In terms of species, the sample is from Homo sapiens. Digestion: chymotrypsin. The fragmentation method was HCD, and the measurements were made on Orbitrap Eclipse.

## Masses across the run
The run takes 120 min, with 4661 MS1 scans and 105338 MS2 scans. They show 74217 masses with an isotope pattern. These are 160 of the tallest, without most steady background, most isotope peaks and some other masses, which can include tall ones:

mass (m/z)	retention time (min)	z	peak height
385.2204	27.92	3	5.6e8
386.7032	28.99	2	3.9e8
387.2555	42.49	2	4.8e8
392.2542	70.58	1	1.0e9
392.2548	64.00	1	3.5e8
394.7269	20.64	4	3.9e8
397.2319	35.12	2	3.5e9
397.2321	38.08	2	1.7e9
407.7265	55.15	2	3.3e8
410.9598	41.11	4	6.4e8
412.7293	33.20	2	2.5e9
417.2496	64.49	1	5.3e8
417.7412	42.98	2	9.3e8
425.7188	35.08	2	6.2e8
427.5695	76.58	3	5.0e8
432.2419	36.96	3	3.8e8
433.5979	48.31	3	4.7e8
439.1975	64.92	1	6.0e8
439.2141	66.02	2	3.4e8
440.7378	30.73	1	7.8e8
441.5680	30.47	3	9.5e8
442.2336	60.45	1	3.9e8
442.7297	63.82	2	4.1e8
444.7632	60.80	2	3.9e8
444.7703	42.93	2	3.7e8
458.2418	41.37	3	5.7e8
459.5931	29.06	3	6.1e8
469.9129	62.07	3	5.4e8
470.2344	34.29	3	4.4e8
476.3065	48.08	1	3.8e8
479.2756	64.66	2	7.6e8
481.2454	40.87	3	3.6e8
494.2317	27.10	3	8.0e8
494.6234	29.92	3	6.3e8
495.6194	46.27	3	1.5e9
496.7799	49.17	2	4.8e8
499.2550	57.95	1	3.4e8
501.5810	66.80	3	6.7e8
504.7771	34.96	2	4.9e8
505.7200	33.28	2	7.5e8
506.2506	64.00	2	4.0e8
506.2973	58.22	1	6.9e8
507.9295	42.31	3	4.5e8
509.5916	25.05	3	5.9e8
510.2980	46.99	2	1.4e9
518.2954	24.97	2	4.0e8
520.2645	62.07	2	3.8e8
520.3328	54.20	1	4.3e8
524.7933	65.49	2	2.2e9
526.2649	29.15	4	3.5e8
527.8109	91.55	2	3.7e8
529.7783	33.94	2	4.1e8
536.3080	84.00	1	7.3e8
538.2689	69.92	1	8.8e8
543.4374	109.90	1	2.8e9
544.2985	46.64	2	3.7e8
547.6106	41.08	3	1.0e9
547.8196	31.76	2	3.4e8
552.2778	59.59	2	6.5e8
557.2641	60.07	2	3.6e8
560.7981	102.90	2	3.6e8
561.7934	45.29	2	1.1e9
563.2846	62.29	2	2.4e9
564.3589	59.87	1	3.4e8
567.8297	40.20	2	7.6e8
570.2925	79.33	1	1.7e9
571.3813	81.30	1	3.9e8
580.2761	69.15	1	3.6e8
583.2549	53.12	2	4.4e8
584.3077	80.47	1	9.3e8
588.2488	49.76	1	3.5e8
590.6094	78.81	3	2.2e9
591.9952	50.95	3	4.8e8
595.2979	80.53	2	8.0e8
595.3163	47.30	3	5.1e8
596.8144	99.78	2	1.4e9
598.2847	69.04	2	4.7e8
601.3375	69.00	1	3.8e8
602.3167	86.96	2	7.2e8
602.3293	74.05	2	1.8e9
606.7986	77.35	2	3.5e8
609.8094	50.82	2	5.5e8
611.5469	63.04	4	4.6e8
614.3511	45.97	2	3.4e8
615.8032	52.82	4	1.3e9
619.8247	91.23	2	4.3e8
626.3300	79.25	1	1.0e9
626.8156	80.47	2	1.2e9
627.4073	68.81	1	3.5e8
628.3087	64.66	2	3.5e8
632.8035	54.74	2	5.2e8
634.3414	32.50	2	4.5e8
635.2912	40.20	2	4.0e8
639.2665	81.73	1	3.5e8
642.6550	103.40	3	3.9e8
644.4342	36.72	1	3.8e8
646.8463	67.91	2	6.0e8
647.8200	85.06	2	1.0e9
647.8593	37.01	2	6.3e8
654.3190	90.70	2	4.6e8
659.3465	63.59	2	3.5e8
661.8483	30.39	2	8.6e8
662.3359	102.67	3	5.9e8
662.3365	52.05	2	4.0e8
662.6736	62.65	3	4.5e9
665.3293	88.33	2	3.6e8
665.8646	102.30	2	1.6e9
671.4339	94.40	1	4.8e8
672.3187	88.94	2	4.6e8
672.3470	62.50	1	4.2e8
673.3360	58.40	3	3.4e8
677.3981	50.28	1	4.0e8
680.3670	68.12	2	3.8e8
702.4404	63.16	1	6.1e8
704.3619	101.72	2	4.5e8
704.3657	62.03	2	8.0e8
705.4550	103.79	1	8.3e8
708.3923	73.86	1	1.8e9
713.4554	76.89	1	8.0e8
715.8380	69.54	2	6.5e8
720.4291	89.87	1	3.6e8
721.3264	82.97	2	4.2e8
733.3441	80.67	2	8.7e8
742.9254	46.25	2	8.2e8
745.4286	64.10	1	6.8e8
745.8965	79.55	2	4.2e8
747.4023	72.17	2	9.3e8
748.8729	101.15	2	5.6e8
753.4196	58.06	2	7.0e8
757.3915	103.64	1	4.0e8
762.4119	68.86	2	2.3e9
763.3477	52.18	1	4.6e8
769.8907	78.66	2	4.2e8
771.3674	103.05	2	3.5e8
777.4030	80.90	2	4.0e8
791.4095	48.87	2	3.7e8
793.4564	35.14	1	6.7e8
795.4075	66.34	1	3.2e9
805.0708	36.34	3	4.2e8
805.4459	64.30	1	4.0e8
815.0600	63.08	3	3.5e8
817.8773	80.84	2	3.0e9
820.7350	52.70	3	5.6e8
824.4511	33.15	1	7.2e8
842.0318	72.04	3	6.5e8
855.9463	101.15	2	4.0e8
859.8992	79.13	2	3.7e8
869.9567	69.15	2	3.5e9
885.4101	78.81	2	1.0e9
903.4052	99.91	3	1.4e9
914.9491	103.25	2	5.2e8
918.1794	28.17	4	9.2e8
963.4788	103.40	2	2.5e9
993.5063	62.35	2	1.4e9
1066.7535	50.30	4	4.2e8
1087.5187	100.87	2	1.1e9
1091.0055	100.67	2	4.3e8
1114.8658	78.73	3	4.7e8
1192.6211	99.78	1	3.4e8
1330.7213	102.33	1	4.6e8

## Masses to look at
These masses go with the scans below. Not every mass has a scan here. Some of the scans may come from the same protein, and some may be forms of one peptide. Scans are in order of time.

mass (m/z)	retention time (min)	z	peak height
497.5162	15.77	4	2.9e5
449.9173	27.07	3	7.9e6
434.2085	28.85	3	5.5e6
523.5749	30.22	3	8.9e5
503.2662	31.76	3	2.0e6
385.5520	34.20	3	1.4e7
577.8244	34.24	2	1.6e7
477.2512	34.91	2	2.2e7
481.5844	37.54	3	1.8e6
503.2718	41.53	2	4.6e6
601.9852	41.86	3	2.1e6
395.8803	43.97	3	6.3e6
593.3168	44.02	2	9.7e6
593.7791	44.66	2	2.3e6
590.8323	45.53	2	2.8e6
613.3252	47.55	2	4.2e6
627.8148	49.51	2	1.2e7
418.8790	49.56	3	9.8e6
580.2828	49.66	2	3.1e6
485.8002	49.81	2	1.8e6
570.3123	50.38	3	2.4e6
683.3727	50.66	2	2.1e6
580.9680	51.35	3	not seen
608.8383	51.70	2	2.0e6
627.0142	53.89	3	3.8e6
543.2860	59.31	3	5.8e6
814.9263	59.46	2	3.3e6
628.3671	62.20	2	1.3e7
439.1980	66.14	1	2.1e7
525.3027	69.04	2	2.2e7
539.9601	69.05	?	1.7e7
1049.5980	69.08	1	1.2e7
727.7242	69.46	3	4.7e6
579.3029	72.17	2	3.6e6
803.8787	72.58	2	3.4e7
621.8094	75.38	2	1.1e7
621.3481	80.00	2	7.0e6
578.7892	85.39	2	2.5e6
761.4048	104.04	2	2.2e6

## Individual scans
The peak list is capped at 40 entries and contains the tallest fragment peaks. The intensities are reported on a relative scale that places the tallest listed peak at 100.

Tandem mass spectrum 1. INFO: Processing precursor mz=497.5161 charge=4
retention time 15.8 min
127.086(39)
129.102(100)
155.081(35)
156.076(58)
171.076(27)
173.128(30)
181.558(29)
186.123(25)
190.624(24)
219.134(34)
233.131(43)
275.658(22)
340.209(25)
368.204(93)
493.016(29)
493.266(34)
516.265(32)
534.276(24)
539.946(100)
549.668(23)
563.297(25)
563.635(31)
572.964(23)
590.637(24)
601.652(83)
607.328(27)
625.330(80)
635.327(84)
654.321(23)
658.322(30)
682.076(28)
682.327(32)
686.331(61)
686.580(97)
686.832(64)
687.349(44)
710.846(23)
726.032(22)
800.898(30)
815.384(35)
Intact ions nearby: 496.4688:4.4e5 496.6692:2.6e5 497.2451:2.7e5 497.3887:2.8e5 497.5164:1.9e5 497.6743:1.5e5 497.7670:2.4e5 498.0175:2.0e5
Peptide: SIRRTNSSEQERTGLPR (low)
Assignments: 687.349 y12++; 493.266 prec-NH3++++; 516.265 b9++; 173.128 a2+; 493.016 prec-H2O++++; 534.276 y9-H2O++

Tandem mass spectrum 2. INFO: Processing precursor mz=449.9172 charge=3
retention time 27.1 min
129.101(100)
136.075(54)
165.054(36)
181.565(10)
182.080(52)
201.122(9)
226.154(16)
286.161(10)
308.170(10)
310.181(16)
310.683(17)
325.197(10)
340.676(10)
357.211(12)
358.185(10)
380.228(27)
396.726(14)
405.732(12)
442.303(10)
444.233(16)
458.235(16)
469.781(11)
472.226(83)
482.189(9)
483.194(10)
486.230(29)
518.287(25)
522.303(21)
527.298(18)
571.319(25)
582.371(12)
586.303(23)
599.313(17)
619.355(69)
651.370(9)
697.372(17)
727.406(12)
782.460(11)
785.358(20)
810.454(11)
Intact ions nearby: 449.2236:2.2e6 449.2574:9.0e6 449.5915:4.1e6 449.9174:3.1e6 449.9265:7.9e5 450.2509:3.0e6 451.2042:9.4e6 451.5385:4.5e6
Peptide: NRSNPKLKDLY (high)
Assignments: 472.226 b4+; 136.075 imm Y; 182.080 y1+; 518.287 b9-H2O++; 527.298 b9++; 697.372 b6+; 444.233 a4+; 396.726 b7-H2O++; 357.211 internal-LKD; 405.732 b7++; 782.460 a7+; 469.781 b8++; 810.454 b7+; 340.676 b6-NH3++; 358.185 b3+; 651.370 y5+

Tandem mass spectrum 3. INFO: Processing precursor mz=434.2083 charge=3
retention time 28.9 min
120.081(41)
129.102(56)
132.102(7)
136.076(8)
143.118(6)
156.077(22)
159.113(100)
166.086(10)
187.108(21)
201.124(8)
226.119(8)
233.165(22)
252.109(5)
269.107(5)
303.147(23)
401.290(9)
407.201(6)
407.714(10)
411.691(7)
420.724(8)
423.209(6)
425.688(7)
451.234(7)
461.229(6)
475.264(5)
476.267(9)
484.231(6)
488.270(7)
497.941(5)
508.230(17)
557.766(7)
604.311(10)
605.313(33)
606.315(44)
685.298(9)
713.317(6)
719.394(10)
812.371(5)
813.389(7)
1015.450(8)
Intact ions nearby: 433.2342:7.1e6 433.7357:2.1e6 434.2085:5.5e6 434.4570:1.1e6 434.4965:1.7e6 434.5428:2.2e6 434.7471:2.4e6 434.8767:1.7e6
Peptide: SVVSDKNHMHF (high)
Assignments: 159.113 a2+; 120.081 imm F; 303.147 y2+; 187.108 b2+; 508.230 y8++; 166.086 y1+; 685.298 y5+; 1015.450 y8+; 557.766 y9++; 813.389 y6+; 407.201 y6++; 269.107 internal-HM; 252.109 internal-NH

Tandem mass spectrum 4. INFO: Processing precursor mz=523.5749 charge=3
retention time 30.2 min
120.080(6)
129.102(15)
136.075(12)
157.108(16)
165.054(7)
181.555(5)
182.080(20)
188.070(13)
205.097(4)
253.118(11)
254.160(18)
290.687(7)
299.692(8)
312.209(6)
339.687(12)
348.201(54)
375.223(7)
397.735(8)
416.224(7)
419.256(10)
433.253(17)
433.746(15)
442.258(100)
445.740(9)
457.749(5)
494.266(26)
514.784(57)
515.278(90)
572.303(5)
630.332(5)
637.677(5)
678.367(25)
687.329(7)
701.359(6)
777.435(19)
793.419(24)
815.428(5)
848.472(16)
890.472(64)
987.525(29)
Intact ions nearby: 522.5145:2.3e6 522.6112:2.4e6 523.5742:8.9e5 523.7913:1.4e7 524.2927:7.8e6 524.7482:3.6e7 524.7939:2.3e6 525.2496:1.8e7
Peptide: no confident match

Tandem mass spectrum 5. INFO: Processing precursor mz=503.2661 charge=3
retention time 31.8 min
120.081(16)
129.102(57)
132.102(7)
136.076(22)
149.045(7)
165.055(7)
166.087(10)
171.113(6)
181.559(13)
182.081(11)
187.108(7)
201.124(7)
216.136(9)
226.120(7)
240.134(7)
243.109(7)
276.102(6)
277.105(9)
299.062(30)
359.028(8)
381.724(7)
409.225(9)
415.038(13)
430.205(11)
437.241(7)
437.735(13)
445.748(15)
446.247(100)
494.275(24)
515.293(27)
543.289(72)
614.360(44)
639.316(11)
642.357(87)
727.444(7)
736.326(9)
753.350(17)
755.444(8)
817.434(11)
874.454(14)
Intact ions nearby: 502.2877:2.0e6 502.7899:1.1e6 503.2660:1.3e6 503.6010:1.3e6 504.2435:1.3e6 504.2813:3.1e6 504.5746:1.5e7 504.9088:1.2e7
Peptide: REGSLVINSKNQY (high)
Assignments: 642.357 b6+; 543.289 b5+; 614.360 a6+; 515.293 a5+; 136.076 imm Y; 753.350 y6+; 182.081 y1+; 430.205 b4+; 639.316 y5+; 736.326 y6-NH3+; 755.444 b7+; 727.444 a7+

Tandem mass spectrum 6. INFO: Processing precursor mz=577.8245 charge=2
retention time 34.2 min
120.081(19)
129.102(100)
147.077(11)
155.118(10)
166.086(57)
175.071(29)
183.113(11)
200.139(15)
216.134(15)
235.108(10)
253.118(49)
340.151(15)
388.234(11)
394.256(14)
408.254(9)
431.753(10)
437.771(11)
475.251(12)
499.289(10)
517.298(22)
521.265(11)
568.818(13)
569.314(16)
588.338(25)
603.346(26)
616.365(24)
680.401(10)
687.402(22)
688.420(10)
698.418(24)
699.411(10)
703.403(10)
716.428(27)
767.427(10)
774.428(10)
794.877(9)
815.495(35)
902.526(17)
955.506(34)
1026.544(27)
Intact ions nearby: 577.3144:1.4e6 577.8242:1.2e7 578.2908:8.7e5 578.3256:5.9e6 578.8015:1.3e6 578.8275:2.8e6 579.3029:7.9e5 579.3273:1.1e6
Peptide: KASTSKIVSSF (high)
Assignments: 166.086 y1+; 253.118 y2+; 815.495 b8+; 955.506 y9+; 175.071 internal-SS; 1026.544 y10+; 716.428 b7+; 603.346 b6+; 698.418 b7-H2O+; 120.081 imm F; 902.526 b9+; 569.314 prec-NH3++; 200.139 b2+; 340.151 y3+; 216.134 internal-SK; 568.818 prec-H2O++; 475.251 b5+; 147.077 internal-SS-CO; 183.113 b2-NH3+; 767.427 y7+; 699.411 b7-NH3+; 680.401 y6+; 235.108 y2-H2O+; 408.254 b8++

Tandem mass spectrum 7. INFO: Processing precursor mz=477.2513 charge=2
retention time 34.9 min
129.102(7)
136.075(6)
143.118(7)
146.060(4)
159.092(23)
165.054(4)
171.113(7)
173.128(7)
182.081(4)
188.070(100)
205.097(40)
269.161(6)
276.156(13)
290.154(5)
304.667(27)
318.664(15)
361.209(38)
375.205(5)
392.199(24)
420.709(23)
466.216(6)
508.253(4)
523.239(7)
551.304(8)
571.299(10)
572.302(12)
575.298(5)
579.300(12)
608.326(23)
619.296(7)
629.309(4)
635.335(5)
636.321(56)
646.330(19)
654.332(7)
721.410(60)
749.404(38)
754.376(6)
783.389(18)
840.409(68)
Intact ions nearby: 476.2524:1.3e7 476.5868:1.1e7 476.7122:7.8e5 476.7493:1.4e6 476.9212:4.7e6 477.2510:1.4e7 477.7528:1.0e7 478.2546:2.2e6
Peptide: IGHRDGIW (fairly high)
Assignments: 840.409 y7+; 721.410 a7+; 636.321 b6+; 205.097 y1+; 749.404 b7+; 392.199 y6++; 159.092 imm W; 420.709 y7++; 608.326 a6+; 646.330 y5+; 783.389 y6+; 318.664 b6++; 579.300 b5+; 551.304 a5+; 619.296 b6-NH3+; 171.113 b2+; 143.118 a2+; 466.216 internal-GHRD; 290.154 b5++; 375.205 y3+; 629.309 y5-NH3+

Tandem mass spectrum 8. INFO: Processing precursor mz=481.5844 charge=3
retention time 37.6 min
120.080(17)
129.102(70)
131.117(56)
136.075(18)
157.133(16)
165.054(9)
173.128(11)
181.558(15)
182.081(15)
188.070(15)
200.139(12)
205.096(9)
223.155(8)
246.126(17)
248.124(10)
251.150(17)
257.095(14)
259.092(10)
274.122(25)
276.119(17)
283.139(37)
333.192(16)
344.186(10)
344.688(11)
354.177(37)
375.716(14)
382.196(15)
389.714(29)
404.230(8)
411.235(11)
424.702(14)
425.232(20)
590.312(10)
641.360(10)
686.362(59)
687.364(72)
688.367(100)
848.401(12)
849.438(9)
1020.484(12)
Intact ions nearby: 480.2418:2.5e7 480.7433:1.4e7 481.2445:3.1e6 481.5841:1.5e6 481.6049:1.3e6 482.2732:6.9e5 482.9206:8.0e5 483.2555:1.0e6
Peptide: [-17.0265]-QGHERSITQIKY (low)
Assignments: 136.075 imm Y; 182.081 y1+; 1020.484 b9+

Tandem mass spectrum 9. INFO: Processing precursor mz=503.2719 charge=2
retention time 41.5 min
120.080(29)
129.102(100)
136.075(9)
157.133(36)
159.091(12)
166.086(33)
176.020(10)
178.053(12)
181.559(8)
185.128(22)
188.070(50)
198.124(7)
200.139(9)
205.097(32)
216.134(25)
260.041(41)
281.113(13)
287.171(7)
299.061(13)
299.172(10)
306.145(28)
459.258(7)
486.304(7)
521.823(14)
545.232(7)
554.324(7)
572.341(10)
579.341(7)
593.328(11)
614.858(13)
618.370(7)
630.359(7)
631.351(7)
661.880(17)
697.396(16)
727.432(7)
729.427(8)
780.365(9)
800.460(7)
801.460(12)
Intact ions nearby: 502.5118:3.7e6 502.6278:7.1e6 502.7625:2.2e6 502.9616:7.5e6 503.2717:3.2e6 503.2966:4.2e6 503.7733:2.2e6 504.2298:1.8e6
Peptide: AKSTALQTW (high)
Assignments: 205.097 y1+; 306.145 y2+; 159.091 imm W; 572.341 b6+; 200.139 b2+; 287.171 b3+; 554.324 b6-H2O+; 459.258 b5+

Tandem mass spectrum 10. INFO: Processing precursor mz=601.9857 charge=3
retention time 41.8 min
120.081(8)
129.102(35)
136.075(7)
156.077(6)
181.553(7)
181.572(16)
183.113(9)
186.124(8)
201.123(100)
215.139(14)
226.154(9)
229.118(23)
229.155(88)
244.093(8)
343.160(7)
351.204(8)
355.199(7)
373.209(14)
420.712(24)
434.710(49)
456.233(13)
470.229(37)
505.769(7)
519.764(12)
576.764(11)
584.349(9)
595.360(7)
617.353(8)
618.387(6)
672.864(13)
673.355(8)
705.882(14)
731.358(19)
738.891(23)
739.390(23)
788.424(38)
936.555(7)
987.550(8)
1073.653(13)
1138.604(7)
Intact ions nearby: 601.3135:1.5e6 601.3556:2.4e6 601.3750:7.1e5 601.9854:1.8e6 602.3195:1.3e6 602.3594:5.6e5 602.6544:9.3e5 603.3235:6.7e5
Peptide: DLVDQC[+57.0215]PKQIQKGKF (fairly high)
Assignments: 201.123 a2+; 788.424 y13++; 229.118 b2+; 739.390 y12++ isotope; 738.891 y12++; 1073.653 y9+; 672.864 y11-NH3++; 351.204 y3+; 120.081 imm F; 343.160 internal-VDQ; 595.360 internal-PKQIQ

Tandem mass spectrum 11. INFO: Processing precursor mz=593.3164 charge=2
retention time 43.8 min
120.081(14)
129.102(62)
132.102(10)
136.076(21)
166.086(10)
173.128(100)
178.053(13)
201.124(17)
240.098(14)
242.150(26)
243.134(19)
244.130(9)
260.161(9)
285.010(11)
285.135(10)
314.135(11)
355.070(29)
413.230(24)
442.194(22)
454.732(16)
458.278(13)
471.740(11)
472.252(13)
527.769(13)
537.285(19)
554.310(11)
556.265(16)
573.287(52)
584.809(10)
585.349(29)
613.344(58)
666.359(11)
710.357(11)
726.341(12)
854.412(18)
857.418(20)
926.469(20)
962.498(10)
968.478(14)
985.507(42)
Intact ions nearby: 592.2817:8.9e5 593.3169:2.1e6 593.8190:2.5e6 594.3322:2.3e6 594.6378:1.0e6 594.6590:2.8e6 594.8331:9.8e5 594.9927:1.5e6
Peptide: SIKFHPSEQL (high)
Assignments: 173.128 a2+; 613.344 b5+; 573.287 y5+; 985.507 y8+; 585.349 a5+; 242.150 y2-H2O+; 413.230 internal-KFH; 442.194 internal-PSEQ; 857.418 y7+; 926.469 b8+; 243.134 y2-NH3+; 201.124 b2+; 454.732 b8-H2O++; 556.265 y5-NH3+; 120.081 imm F; 968.478 y8-NH3+; 527.769 b9++; 458.278 b4-H2O+; 314.135 internal-PSE; 285.135 internal-FH; 584.809 prec-NH3++; 132.102 y1+; 260.161 y2+

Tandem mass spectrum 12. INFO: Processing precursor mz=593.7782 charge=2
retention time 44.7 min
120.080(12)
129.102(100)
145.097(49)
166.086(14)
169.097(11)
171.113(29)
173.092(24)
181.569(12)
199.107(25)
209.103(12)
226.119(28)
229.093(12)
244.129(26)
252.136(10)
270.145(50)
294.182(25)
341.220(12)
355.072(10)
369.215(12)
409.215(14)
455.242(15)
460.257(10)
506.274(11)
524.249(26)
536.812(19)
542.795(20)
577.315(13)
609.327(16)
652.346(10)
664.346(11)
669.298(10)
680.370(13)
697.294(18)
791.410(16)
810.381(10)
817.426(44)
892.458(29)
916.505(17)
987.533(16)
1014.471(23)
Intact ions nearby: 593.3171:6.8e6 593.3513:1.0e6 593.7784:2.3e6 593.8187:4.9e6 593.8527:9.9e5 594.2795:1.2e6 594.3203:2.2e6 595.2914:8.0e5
Peptide: TASGDQTAHIW (low)
Assignments: 145.097 a2+; 173.092 b2+; 1014.471 y9+; 455.242 y3+

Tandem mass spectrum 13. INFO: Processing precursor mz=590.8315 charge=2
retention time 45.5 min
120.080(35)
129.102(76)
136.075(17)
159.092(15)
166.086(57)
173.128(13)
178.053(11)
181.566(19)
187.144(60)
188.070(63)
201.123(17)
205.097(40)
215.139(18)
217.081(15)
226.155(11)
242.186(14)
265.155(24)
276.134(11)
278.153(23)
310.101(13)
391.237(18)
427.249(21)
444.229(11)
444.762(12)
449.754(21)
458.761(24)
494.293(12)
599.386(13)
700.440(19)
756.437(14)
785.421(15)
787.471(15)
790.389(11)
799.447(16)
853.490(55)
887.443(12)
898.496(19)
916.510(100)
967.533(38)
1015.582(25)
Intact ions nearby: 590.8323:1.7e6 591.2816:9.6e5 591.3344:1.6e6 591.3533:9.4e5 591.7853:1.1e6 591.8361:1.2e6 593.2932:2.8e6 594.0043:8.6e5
Peptide: KKAASITSEVF (high)
Assignments: 916.510 b9+; 166.086 y1+; 120.080 imm F; 1015.582 b10+; 458.761 b9++; 265.155 y2+; 449.754 b9-H2O++; 700.440 b7+; 898.496 b9-H2O+; 787.471 b8+; 599.386 b6+

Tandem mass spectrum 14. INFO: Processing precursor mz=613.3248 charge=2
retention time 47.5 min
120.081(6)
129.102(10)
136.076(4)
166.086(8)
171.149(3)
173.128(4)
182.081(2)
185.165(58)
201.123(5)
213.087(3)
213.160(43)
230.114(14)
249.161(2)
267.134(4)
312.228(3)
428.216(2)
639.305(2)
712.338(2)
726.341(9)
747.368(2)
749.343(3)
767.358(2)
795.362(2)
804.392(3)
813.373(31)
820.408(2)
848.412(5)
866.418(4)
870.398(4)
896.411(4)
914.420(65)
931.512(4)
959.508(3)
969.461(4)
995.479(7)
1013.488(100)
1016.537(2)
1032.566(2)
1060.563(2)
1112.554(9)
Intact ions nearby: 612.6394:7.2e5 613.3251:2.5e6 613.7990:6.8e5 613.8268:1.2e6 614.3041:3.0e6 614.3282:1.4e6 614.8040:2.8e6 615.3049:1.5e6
Peptide: LVVTSSRDTTF (high)
Assignments: 1013.488 y9+; 914.420 y8+; 185.165 a2+; 213.160 b2+; 813.373 y7+; 726.341 y6+; 1112.554 y10+; 166.086 y1+; 995.479 y9-H2O+; 120.081 imm F; 201.123 internal-VT; 896.411 y8-H2O+; 173.128 internal-VT-CO; 267.134 y2+; 312.228 b3+; 959.508 b9+; 1032.566 a10+; 1060.563 b10+; 795.362 y7-H2O+; 639.305 y5+

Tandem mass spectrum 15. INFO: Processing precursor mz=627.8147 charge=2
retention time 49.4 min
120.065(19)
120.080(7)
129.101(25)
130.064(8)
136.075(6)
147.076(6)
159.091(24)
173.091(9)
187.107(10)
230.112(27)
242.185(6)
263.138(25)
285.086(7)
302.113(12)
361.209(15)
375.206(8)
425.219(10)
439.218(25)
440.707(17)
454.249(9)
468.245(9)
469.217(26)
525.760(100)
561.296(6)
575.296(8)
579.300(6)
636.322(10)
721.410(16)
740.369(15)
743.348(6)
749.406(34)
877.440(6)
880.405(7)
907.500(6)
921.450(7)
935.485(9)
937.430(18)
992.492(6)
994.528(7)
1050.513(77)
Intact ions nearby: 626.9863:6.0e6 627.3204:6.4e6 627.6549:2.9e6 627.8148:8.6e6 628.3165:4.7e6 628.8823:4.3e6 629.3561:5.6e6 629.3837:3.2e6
Relative to scan 7, the neutral mass is about 301.13 Da heavier. The peaks in common include scan 7's b5+, b6+ and b7+.
Peptide: IGHRDGIWDVS (high)
Assignments: 525.760 b9++; 1050.513 b9+; 749.406 b7+; 159.091 imm W; 721.410 a7+; 302.113 internal-WD; 187.107 y2-H2O+; 636.322 b6+; 468.245 b8++; 935.485 b8+; 375.206 b7++; 575.296 b10++; 579.300 b5+

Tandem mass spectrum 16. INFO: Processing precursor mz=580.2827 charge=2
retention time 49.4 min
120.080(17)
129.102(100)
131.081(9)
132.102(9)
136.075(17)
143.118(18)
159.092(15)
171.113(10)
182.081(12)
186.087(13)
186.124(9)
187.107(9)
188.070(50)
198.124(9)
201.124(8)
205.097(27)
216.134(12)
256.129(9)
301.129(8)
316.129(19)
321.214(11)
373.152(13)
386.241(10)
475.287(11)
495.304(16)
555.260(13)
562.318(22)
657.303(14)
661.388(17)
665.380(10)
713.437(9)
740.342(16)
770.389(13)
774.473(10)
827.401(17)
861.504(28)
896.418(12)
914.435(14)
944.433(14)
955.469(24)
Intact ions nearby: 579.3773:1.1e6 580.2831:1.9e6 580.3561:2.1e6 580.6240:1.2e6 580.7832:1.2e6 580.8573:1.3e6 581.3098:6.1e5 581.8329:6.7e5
Peptide: KSPPSC[+57.0215]IGQW (fairly high)
Assignments: 205.097 y1+; 955.469 b9+; 316.129 y2-NH3+; 827.401 b8+; 159.092 imm W; 944.433 y8+; 657.303 b6+; 555.260 internal-PPSC[+57.0215]I; 373.152 y3-NH3+; 770.389 b7+; 216.134 b2+; 198.124 b2-H2O+

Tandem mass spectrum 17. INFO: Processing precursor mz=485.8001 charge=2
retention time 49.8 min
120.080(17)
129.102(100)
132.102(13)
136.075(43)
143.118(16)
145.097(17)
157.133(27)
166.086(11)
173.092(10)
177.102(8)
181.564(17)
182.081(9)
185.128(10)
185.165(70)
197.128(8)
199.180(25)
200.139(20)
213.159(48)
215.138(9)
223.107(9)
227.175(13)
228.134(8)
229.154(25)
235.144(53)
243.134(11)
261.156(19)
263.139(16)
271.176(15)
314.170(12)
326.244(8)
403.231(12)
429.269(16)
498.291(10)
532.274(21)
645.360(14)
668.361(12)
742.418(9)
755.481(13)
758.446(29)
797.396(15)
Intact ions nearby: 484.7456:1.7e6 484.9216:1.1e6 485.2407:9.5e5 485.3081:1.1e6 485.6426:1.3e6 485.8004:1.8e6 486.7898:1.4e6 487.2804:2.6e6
Peptide: LVLIEAAKN (high)
Assignments: 185.165 a2+; 213.159 b2+; 758.446 y7+; 532.274 y5+; 261.156 y2+; 271.176 internal-AAK; 645.360 y6+; 314.170 internal-IEA; 403.231 y4+; 326.244 b3+

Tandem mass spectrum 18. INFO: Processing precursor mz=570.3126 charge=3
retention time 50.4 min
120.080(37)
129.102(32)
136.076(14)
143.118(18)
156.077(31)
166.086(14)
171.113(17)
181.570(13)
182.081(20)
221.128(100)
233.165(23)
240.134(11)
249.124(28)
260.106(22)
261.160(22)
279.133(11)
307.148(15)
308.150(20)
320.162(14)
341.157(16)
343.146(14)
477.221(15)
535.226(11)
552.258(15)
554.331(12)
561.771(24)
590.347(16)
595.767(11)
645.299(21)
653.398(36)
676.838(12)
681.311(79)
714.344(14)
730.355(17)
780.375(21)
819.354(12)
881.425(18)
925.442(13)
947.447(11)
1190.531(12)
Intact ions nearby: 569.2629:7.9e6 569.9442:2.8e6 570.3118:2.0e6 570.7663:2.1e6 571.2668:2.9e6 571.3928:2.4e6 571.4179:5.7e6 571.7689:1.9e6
Peptide: KTQPVVLGTASADHTAL (fairly high)
Assignments: 221.128 y4++; 653.398 b6+; 714.344 y7+; 925.442 y10-H2O+; 554.331 b5+

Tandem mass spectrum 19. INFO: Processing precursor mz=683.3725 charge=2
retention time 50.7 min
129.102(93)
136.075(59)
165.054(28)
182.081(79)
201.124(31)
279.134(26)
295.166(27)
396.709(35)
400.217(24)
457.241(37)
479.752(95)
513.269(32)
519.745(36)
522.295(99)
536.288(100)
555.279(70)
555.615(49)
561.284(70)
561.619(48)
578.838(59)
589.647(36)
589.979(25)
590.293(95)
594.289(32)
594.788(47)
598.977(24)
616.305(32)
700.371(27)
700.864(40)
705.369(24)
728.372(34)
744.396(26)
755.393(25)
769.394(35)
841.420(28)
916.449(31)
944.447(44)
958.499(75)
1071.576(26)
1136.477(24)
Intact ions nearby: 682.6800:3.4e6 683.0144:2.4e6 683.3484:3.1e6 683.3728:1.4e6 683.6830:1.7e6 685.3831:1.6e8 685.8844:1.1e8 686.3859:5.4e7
Peptide: TSVRGDKVDILY (fairly high)
Assignments: 536.288 b10++; 479.752 b9++; 182.081 y1+; 958.499 b9+; 136.075 imm Y; 616.305 b6+; 295.166 y2+; 1071.576 b10+; 744.396 b7+; 400.217 internal-GDKV

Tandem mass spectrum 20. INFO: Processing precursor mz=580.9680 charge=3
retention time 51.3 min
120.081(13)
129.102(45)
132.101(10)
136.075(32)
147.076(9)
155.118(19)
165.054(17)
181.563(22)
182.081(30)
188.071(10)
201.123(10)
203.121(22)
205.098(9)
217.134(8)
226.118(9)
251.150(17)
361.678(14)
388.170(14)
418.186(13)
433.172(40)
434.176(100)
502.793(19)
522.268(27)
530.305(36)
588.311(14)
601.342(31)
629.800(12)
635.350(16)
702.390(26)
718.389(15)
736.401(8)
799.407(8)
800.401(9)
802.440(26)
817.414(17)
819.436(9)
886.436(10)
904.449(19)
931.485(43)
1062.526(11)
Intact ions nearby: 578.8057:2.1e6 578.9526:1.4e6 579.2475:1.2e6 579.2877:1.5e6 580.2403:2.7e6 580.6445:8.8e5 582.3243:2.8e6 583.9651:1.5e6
Peptide: IHGVDITTSDTAGRNAL (high)
Assignments: 530.305 y5+; 601.342 y6+; 522.268 b5+; 702.390 y7+; 904.449 y9+; 251.150 b2+; 817.414 y8+; 635.350 b6+; 718.389 b7-H2O+; 886.436 y9-H2O+; 132.101 y1+; 819.436 b8-H2O+; 799.407 y8-H2O+; 736.401 b7+

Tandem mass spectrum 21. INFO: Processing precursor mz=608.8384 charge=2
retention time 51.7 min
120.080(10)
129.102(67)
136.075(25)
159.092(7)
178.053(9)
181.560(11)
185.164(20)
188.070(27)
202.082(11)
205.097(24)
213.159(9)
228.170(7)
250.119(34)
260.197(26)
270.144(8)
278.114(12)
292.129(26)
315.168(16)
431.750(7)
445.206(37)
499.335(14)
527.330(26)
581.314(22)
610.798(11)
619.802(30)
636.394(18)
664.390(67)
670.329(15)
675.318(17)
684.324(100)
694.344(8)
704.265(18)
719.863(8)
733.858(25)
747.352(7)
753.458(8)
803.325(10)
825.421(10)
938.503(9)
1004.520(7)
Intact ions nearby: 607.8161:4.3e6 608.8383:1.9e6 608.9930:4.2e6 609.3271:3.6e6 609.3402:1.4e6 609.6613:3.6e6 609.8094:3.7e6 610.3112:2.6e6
Peptide: LVGGKQAVTASW (fairly high)
Assignments: 292.129 y2+; 205.097 y1+; 185.164 a2+; 213.159 b2+; 753.458 b8+; 159.092 imm W; 1004.520 y10+

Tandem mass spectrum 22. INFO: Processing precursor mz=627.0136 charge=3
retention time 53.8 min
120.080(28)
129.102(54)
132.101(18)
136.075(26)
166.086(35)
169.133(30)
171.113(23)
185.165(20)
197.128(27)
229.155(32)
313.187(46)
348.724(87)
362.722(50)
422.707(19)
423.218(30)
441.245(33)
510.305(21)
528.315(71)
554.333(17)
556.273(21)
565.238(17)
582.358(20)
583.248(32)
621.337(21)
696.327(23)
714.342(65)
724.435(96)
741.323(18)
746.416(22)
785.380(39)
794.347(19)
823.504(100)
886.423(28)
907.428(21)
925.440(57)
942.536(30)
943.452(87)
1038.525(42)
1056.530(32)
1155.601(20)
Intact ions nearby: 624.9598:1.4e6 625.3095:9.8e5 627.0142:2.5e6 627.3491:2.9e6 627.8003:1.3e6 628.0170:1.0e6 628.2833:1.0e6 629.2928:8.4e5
Compared with scan 18, this peptide measures about 170.10 Da heavier. Recurring here: that scan's y7+. Shifted by that mass: scan 18's b5+ to 724.435 (b7+ here), b6+ to 823.504 (b8+ here).
Peptide: VAKTQPVVLGTASADHTAL (high)
Assignments: 823.504 b8+; 724.435 b7+; 943.452 y10+; 528.315 b5+; 714.342 y7+; 925.440 y10-H2O+; 362.722 b7++; 313.187 b6++; 1038.525 y11-H2O+; 785.380 y8+; 441.245 y4+; 1056.530 y11+; 169.133 internal-PV-CO; 886.423 y9+; 197.128 internal-PV; 696.327 y7-H2O+; 171.113 b2+; 510.305 b5-H2O+; 556.273 y5+; 621.337 prec-NH3+++; 1155.601 y12+; 132.101 y1+

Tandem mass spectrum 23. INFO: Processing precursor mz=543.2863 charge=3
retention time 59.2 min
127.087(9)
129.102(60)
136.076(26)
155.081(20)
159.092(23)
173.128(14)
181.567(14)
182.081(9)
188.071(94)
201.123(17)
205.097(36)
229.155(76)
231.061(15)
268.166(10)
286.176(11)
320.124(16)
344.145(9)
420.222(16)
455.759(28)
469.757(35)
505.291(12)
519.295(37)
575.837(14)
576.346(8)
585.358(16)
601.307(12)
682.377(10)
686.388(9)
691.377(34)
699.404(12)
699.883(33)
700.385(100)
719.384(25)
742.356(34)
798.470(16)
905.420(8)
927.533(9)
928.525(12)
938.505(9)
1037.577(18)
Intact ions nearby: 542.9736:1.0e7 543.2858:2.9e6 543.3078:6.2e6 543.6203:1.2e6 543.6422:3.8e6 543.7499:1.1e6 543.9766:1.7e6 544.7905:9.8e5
Peptide: TSLKSHQGVVIASDW (fairly high)
Assignments: 519.295 b10++; 205.097 y1+; 469.757 b9++; 159.092 imm W; 1037.577 b10+; 320.124 y2+; 420.222 b8++; 575.837 b11++; 938.505 b9+

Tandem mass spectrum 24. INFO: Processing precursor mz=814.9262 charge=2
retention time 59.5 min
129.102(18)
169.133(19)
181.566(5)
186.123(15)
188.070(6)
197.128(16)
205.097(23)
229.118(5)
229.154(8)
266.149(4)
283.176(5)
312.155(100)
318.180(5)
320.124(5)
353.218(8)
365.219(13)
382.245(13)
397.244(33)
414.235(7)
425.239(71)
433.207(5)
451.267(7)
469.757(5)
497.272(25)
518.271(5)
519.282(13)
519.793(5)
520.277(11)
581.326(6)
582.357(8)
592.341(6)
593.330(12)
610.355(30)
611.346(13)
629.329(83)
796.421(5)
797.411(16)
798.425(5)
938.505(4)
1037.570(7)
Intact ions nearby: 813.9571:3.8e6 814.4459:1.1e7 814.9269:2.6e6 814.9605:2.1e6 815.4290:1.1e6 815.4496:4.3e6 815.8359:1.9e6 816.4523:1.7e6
Peptide: TSLKSHQGVVIASDW via the M+1 peak (fairly high)
Assignments: 205.097 y1+; 519.282 b10++; 611.346 b12++; 1037.570 b10+; 469.757 b9++; 320.124 y2+; 938.505 b9+

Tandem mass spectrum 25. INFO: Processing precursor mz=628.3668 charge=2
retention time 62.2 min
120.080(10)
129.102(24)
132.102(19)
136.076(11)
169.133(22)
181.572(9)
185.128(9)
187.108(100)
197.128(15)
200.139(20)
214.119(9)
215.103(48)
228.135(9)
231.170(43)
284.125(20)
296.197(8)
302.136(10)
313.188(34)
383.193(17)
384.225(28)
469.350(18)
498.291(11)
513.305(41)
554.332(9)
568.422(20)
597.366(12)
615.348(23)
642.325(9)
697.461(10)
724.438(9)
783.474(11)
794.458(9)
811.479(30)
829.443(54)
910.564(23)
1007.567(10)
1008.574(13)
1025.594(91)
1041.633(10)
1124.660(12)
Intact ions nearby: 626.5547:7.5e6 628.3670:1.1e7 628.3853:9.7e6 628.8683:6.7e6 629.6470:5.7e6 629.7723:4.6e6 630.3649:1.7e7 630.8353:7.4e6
Peptide: DVSVAKTQPVVL (fairly high)
Assignments: 187.108 a2+; 829.443 b8+; 215.103 b2+; 231.170 y2+; 284.125 b3-H2O+; 132.102 y1+; 383.193 b4-H2O+; 302.136 b3+; 1041.633 y10+; 296.197 internal-PVV

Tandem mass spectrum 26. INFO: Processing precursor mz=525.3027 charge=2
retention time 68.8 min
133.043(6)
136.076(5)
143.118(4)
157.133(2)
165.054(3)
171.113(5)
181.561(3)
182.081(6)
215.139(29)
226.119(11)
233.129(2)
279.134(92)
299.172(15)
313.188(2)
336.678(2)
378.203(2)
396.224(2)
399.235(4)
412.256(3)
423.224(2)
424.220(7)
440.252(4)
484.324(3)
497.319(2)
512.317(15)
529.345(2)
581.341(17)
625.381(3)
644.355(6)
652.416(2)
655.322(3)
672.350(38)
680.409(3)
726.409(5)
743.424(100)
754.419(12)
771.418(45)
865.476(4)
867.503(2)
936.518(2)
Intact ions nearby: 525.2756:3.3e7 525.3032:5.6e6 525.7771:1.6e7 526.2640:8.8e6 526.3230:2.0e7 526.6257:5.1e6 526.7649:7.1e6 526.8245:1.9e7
Peptide: AVQLPTPQPV (fairly high)
Assignments: 215.139 y2+; 299.172 b3+; 171.113 b2+; 143.118 a2+; 440.252 y4+; 412.256 b4+; 423.224 y4-NH3+

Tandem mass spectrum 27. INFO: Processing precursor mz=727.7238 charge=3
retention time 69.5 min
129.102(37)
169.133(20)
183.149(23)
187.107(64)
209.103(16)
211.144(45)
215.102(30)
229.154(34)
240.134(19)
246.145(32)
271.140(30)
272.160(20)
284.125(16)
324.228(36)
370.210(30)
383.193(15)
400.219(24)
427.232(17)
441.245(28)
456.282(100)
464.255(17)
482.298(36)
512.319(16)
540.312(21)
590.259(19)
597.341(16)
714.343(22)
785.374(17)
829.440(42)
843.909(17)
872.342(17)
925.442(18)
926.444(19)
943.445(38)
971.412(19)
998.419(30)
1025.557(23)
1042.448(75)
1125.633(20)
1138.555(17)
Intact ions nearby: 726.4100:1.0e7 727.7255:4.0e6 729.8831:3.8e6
Peptide: DVSVAKTQPVVLGTASADHTAL via the M+1 peak (fairly high)
Assignments: 187.107 a2+; 829.440 b8+; 943.445 y10+; 215.102 b2+; 441.245 y4+; 1025.557 b10+; 714.343 y7+; 272.160 internal-LGT; 926.444 y10-H2O+ isotope; 925.442 y10-H2O+; 785.374 y8+; 284.125 b3-H2O+; 383.193 b4-H2O+

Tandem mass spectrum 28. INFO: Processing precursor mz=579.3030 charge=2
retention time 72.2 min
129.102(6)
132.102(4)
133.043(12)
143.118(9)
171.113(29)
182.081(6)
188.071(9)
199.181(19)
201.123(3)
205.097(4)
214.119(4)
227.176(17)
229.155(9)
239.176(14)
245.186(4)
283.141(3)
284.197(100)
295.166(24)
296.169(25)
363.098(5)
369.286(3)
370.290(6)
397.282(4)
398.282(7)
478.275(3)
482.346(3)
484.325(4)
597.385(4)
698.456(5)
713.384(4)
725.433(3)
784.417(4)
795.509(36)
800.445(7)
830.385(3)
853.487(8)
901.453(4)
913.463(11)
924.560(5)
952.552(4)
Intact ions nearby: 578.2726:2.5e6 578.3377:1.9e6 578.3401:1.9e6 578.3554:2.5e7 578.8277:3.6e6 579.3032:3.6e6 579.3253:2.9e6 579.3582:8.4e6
Peptide: SDC[+57.0215]PTIRVPL (high)
Assignments: 795.509 y7+; 133.043 imm C(cam); 229.155 y2+; 698.456 y6+; 363.098 b3+; 484.325 y4+; 132.102 y1+; 478.275 y8++; 830.385 b7+

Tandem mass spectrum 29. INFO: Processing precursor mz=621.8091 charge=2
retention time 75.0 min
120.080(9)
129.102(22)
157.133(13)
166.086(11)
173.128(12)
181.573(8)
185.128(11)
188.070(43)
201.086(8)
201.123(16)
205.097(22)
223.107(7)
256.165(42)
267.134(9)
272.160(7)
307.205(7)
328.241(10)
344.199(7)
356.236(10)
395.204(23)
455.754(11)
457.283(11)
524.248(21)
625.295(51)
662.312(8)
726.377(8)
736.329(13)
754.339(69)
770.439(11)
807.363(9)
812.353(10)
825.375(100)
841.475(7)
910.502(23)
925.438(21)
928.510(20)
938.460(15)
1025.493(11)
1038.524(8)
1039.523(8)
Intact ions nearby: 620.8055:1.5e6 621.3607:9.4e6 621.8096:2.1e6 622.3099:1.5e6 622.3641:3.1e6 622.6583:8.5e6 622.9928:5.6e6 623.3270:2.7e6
Peptide: GTASADHTALLW (fairly high)
Assignments: 205.097 y1+; 925.438 b10+; 812.353 b9+; 1039.523 b11+ isotope; 1038.524 b11+
Another precursor seems to contribute: ALKQSLEASLAETEGRY (3+, m/z 622.66): 185.128 b2+; 395.204 y3+; 524.248 y4+; 625.295 y5+; 754.339 y6+; 770.439 b7+; 825.375 y7+; 841.475 b8+; 928.510 b9+; 938.460 y8+; 1025.493 y9+

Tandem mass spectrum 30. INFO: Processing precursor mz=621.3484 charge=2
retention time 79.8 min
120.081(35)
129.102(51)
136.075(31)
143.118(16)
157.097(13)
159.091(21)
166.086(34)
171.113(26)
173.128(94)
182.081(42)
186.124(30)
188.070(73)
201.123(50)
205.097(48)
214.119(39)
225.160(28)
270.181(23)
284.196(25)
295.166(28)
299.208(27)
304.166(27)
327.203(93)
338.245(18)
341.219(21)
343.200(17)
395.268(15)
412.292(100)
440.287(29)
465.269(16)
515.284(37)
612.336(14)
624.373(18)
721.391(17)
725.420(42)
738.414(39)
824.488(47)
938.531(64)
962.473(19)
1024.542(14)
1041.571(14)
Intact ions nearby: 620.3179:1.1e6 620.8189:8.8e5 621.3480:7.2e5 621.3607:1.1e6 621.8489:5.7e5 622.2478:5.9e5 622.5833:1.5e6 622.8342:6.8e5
Peptide: TVAKDPIVNVW (high)
Assignments: 173.128 a2+; 327.203 internal-IVN; 938.531 b9+; 201.123 b2+; 205.097 y1+; 824.488 b8+; 725.420 b7+; 515.284 b5+; 304.166 y2+; 299.208 internal-VAK; 159.091 imm W; 1041.571 y9+; 1024.542 y9-NH3+; 612.336 b6+

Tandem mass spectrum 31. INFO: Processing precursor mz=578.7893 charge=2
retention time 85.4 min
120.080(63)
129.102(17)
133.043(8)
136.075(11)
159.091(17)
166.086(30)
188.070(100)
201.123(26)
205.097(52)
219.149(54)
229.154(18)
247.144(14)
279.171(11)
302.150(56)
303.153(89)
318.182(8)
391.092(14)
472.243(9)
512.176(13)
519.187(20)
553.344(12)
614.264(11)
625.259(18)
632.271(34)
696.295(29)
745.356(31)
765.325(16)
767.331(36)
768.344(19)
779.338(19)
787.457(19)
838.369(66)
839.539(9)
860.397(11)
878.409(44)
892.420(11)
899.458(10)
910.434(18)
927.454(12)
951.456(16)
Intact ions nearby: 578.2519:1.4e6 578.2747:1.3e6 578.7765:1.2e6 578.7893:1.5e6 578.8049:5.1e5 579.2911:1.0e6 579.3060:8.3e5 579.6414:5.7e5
Peptide: VFC[+57.0215]DDKIIF (high)
Assignments: 120.080 imm F; 219.149 a2+; 878.409 b7+; 166.086 y1+; 519.187 internal-C[+57.0215]DDK; 910.434 y7+; 765.325 b6+; 391.092 internal-C[+57.0215]DD; 247.144 b2+; 860.397 b7-H2O+; 279.171 y2+; 892.420 y7-H2O+; 472.243 internal-DDKI; 133.043 imm C(cam)

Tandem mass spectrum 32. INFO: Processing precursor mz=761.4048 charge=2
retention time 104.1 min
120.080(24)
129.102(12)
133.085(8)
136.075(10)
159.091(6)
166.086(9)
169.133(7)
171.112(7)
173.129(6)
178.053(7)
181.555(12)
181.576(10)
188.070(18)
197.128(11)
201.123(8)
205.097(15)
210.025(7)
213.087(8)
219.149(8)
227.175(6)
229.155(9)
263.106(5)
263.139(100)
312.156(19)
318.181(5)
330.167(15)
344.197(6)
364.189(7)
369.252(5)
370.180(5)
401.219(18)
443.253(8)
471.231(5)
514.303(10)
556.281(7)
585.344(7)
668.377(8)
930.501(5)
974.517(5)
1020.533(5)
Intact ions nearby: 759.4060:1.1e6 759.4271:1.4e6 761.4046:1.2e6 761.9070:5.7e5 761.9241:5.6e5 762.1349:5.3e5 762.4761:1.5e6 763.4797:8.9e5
Peptide: ETVIMPVFGIATPF (fairly high)
Assignments: 263.139 y2+; 120.080 imm F; 312.156 b3-H2O+; 401.219 internal-PVFG; 205.097 internal-FG; 330.167 b3+; 197.128 internal-PV; 514.303 internal-PVFGI; 166.086 y1+; 213.087 b2-H2O+; 443.253 b4+; 201.123 internal-TV; 171.112 internal-GI; 169.133 internal-PV-CO; 364.189 y3+; 585.344 internal-PVFGIA; 556.281 b5-H2O+; 173.129 internal-TV-CO; 344.197 internal-PVF; 930.501 y9-H2O+; 974.517 b9+; 318.181 internal-FGI

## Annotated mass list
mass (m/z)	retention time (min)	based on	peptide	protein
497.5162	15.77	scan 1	SIRRTNSSEQERTGLPR (only a guess)	WDR37, if the peptide is right
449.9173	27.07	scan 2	NRSNPKLKDLY	SUPT16H
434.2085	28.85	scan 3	SVVSDKNHMHF	SUPT16H
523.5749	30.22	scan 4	unknown	-
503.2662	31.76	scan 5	REGSLVINSKNQY	SUPT16H
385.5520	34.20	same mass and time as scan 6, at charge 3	KASTSKIVSSF	WDR37
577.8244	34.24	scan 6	KASTSKIVSSF	WDR37
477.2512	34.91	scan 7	IGHRDGIW	WDR37
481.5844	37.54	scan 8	[-17.0265]-QGHERSITQIKY (uncertain)	EIF3I, if the peptide is right
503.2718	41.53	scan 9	AKSTALQTW	SUPT16H
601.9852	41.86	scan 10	DLVDQC[+57.0215]PKQIQKGKF	CMPK2
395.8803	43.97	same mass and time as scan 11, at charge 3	SIKFHPSEQL	WDR37
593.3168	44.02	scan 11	SIKFHPSEQL	WDR37
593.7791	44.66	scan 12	TASGDQTAHIW (uncertain)	WDR37, if the peptide is right
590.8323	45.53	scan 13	KKAASITSEVF	SUPT16H
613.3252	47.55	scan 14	LVVTSSRDTTF	WDR37
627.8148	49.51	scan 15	IGHRDGIWDVS	WDR37
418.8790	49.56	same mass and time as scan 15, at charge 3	IGHRDGIWDVS	WDR37
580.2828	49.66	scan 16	KSPPSC[+57.0215]IGQW	CMPK2
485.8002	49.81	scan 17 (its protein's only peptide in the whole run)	LVLIEAAKN	CTNNA1 (or a close relative) (rests on one peptide)
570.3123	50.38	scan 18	KTQPVVLGTASADHTAL	WDR37
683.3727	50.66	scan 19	TSVRGDKVDILY	SUPT16H
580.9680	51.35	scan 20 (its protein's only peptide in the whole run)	IHGVDITTSDTAGRNAL	UACA (rests on one peptide)
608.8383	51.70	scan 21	LVGGKQAVTASW	WDR37
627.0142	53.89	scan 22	VAKTQPVVLGTASADHTAL	WDR37
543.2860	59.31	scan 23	TSLKSHQGVVIASDW	WDR37
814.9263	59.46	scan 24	TSLKSHQGVVIASDW via the M+1 peak	WDR37
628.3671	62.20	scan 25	DVSVAKTQPVVL	WDR37
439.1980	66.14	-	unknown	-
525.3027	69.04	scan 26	AVQLPTPQPV	WDR37
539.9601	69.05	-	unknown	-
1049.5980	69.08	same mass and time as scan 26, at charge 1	AVQLPTPQPV	WDR37
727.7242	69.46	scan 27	DVSVAKTQPVVLGTASADHTAL via the M+1 peak	WDR37
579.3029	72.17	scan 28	SDC[+57.0215]PTIRVPL	WDR37
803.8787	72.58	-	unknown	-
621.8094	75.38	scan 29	GTASADHTALLW	WDR37
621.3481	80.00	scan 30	TVAKDPIVNVW	EIF3I
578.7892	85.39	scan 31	VFC[+57.0215]DDKIIF	SUPT16H
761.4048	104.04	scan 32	ETVIMPVFGIATPF	SUPT16H

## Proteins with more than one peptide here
- Scans 2, 3, 5, 9, 13, 19, 31 and 32: 8 peptides of FACT complex subunit SPT16 (SUPT16H, Q9Y5B9). These scans cover residues 47-55, 67-75, 184-194, 258-268, 357-369, 536-549, 656-666 and 690-701 of its 1047 residues.
- Scans 6, 7, 11, 14, 15, 18, 21, 22, 23, 24, 25, 26, 27, 28 and 29: 14 peptides of WD repeat-containing protein 37 (WDR37, Q9Y2I8). These scans cover residues 127-137, 153-184, 204-213, 229-238, 265-301 and 337-347 of its 494 residues. Scans 1 and 12 may belong here too.
- Scans 10 and 16: 2 peptides of UMP-CMP kinase 2, mitochondrial (CMPK2, Q5EBM0). These scans cover residues 238-252 and 282-291 of its 449 residues.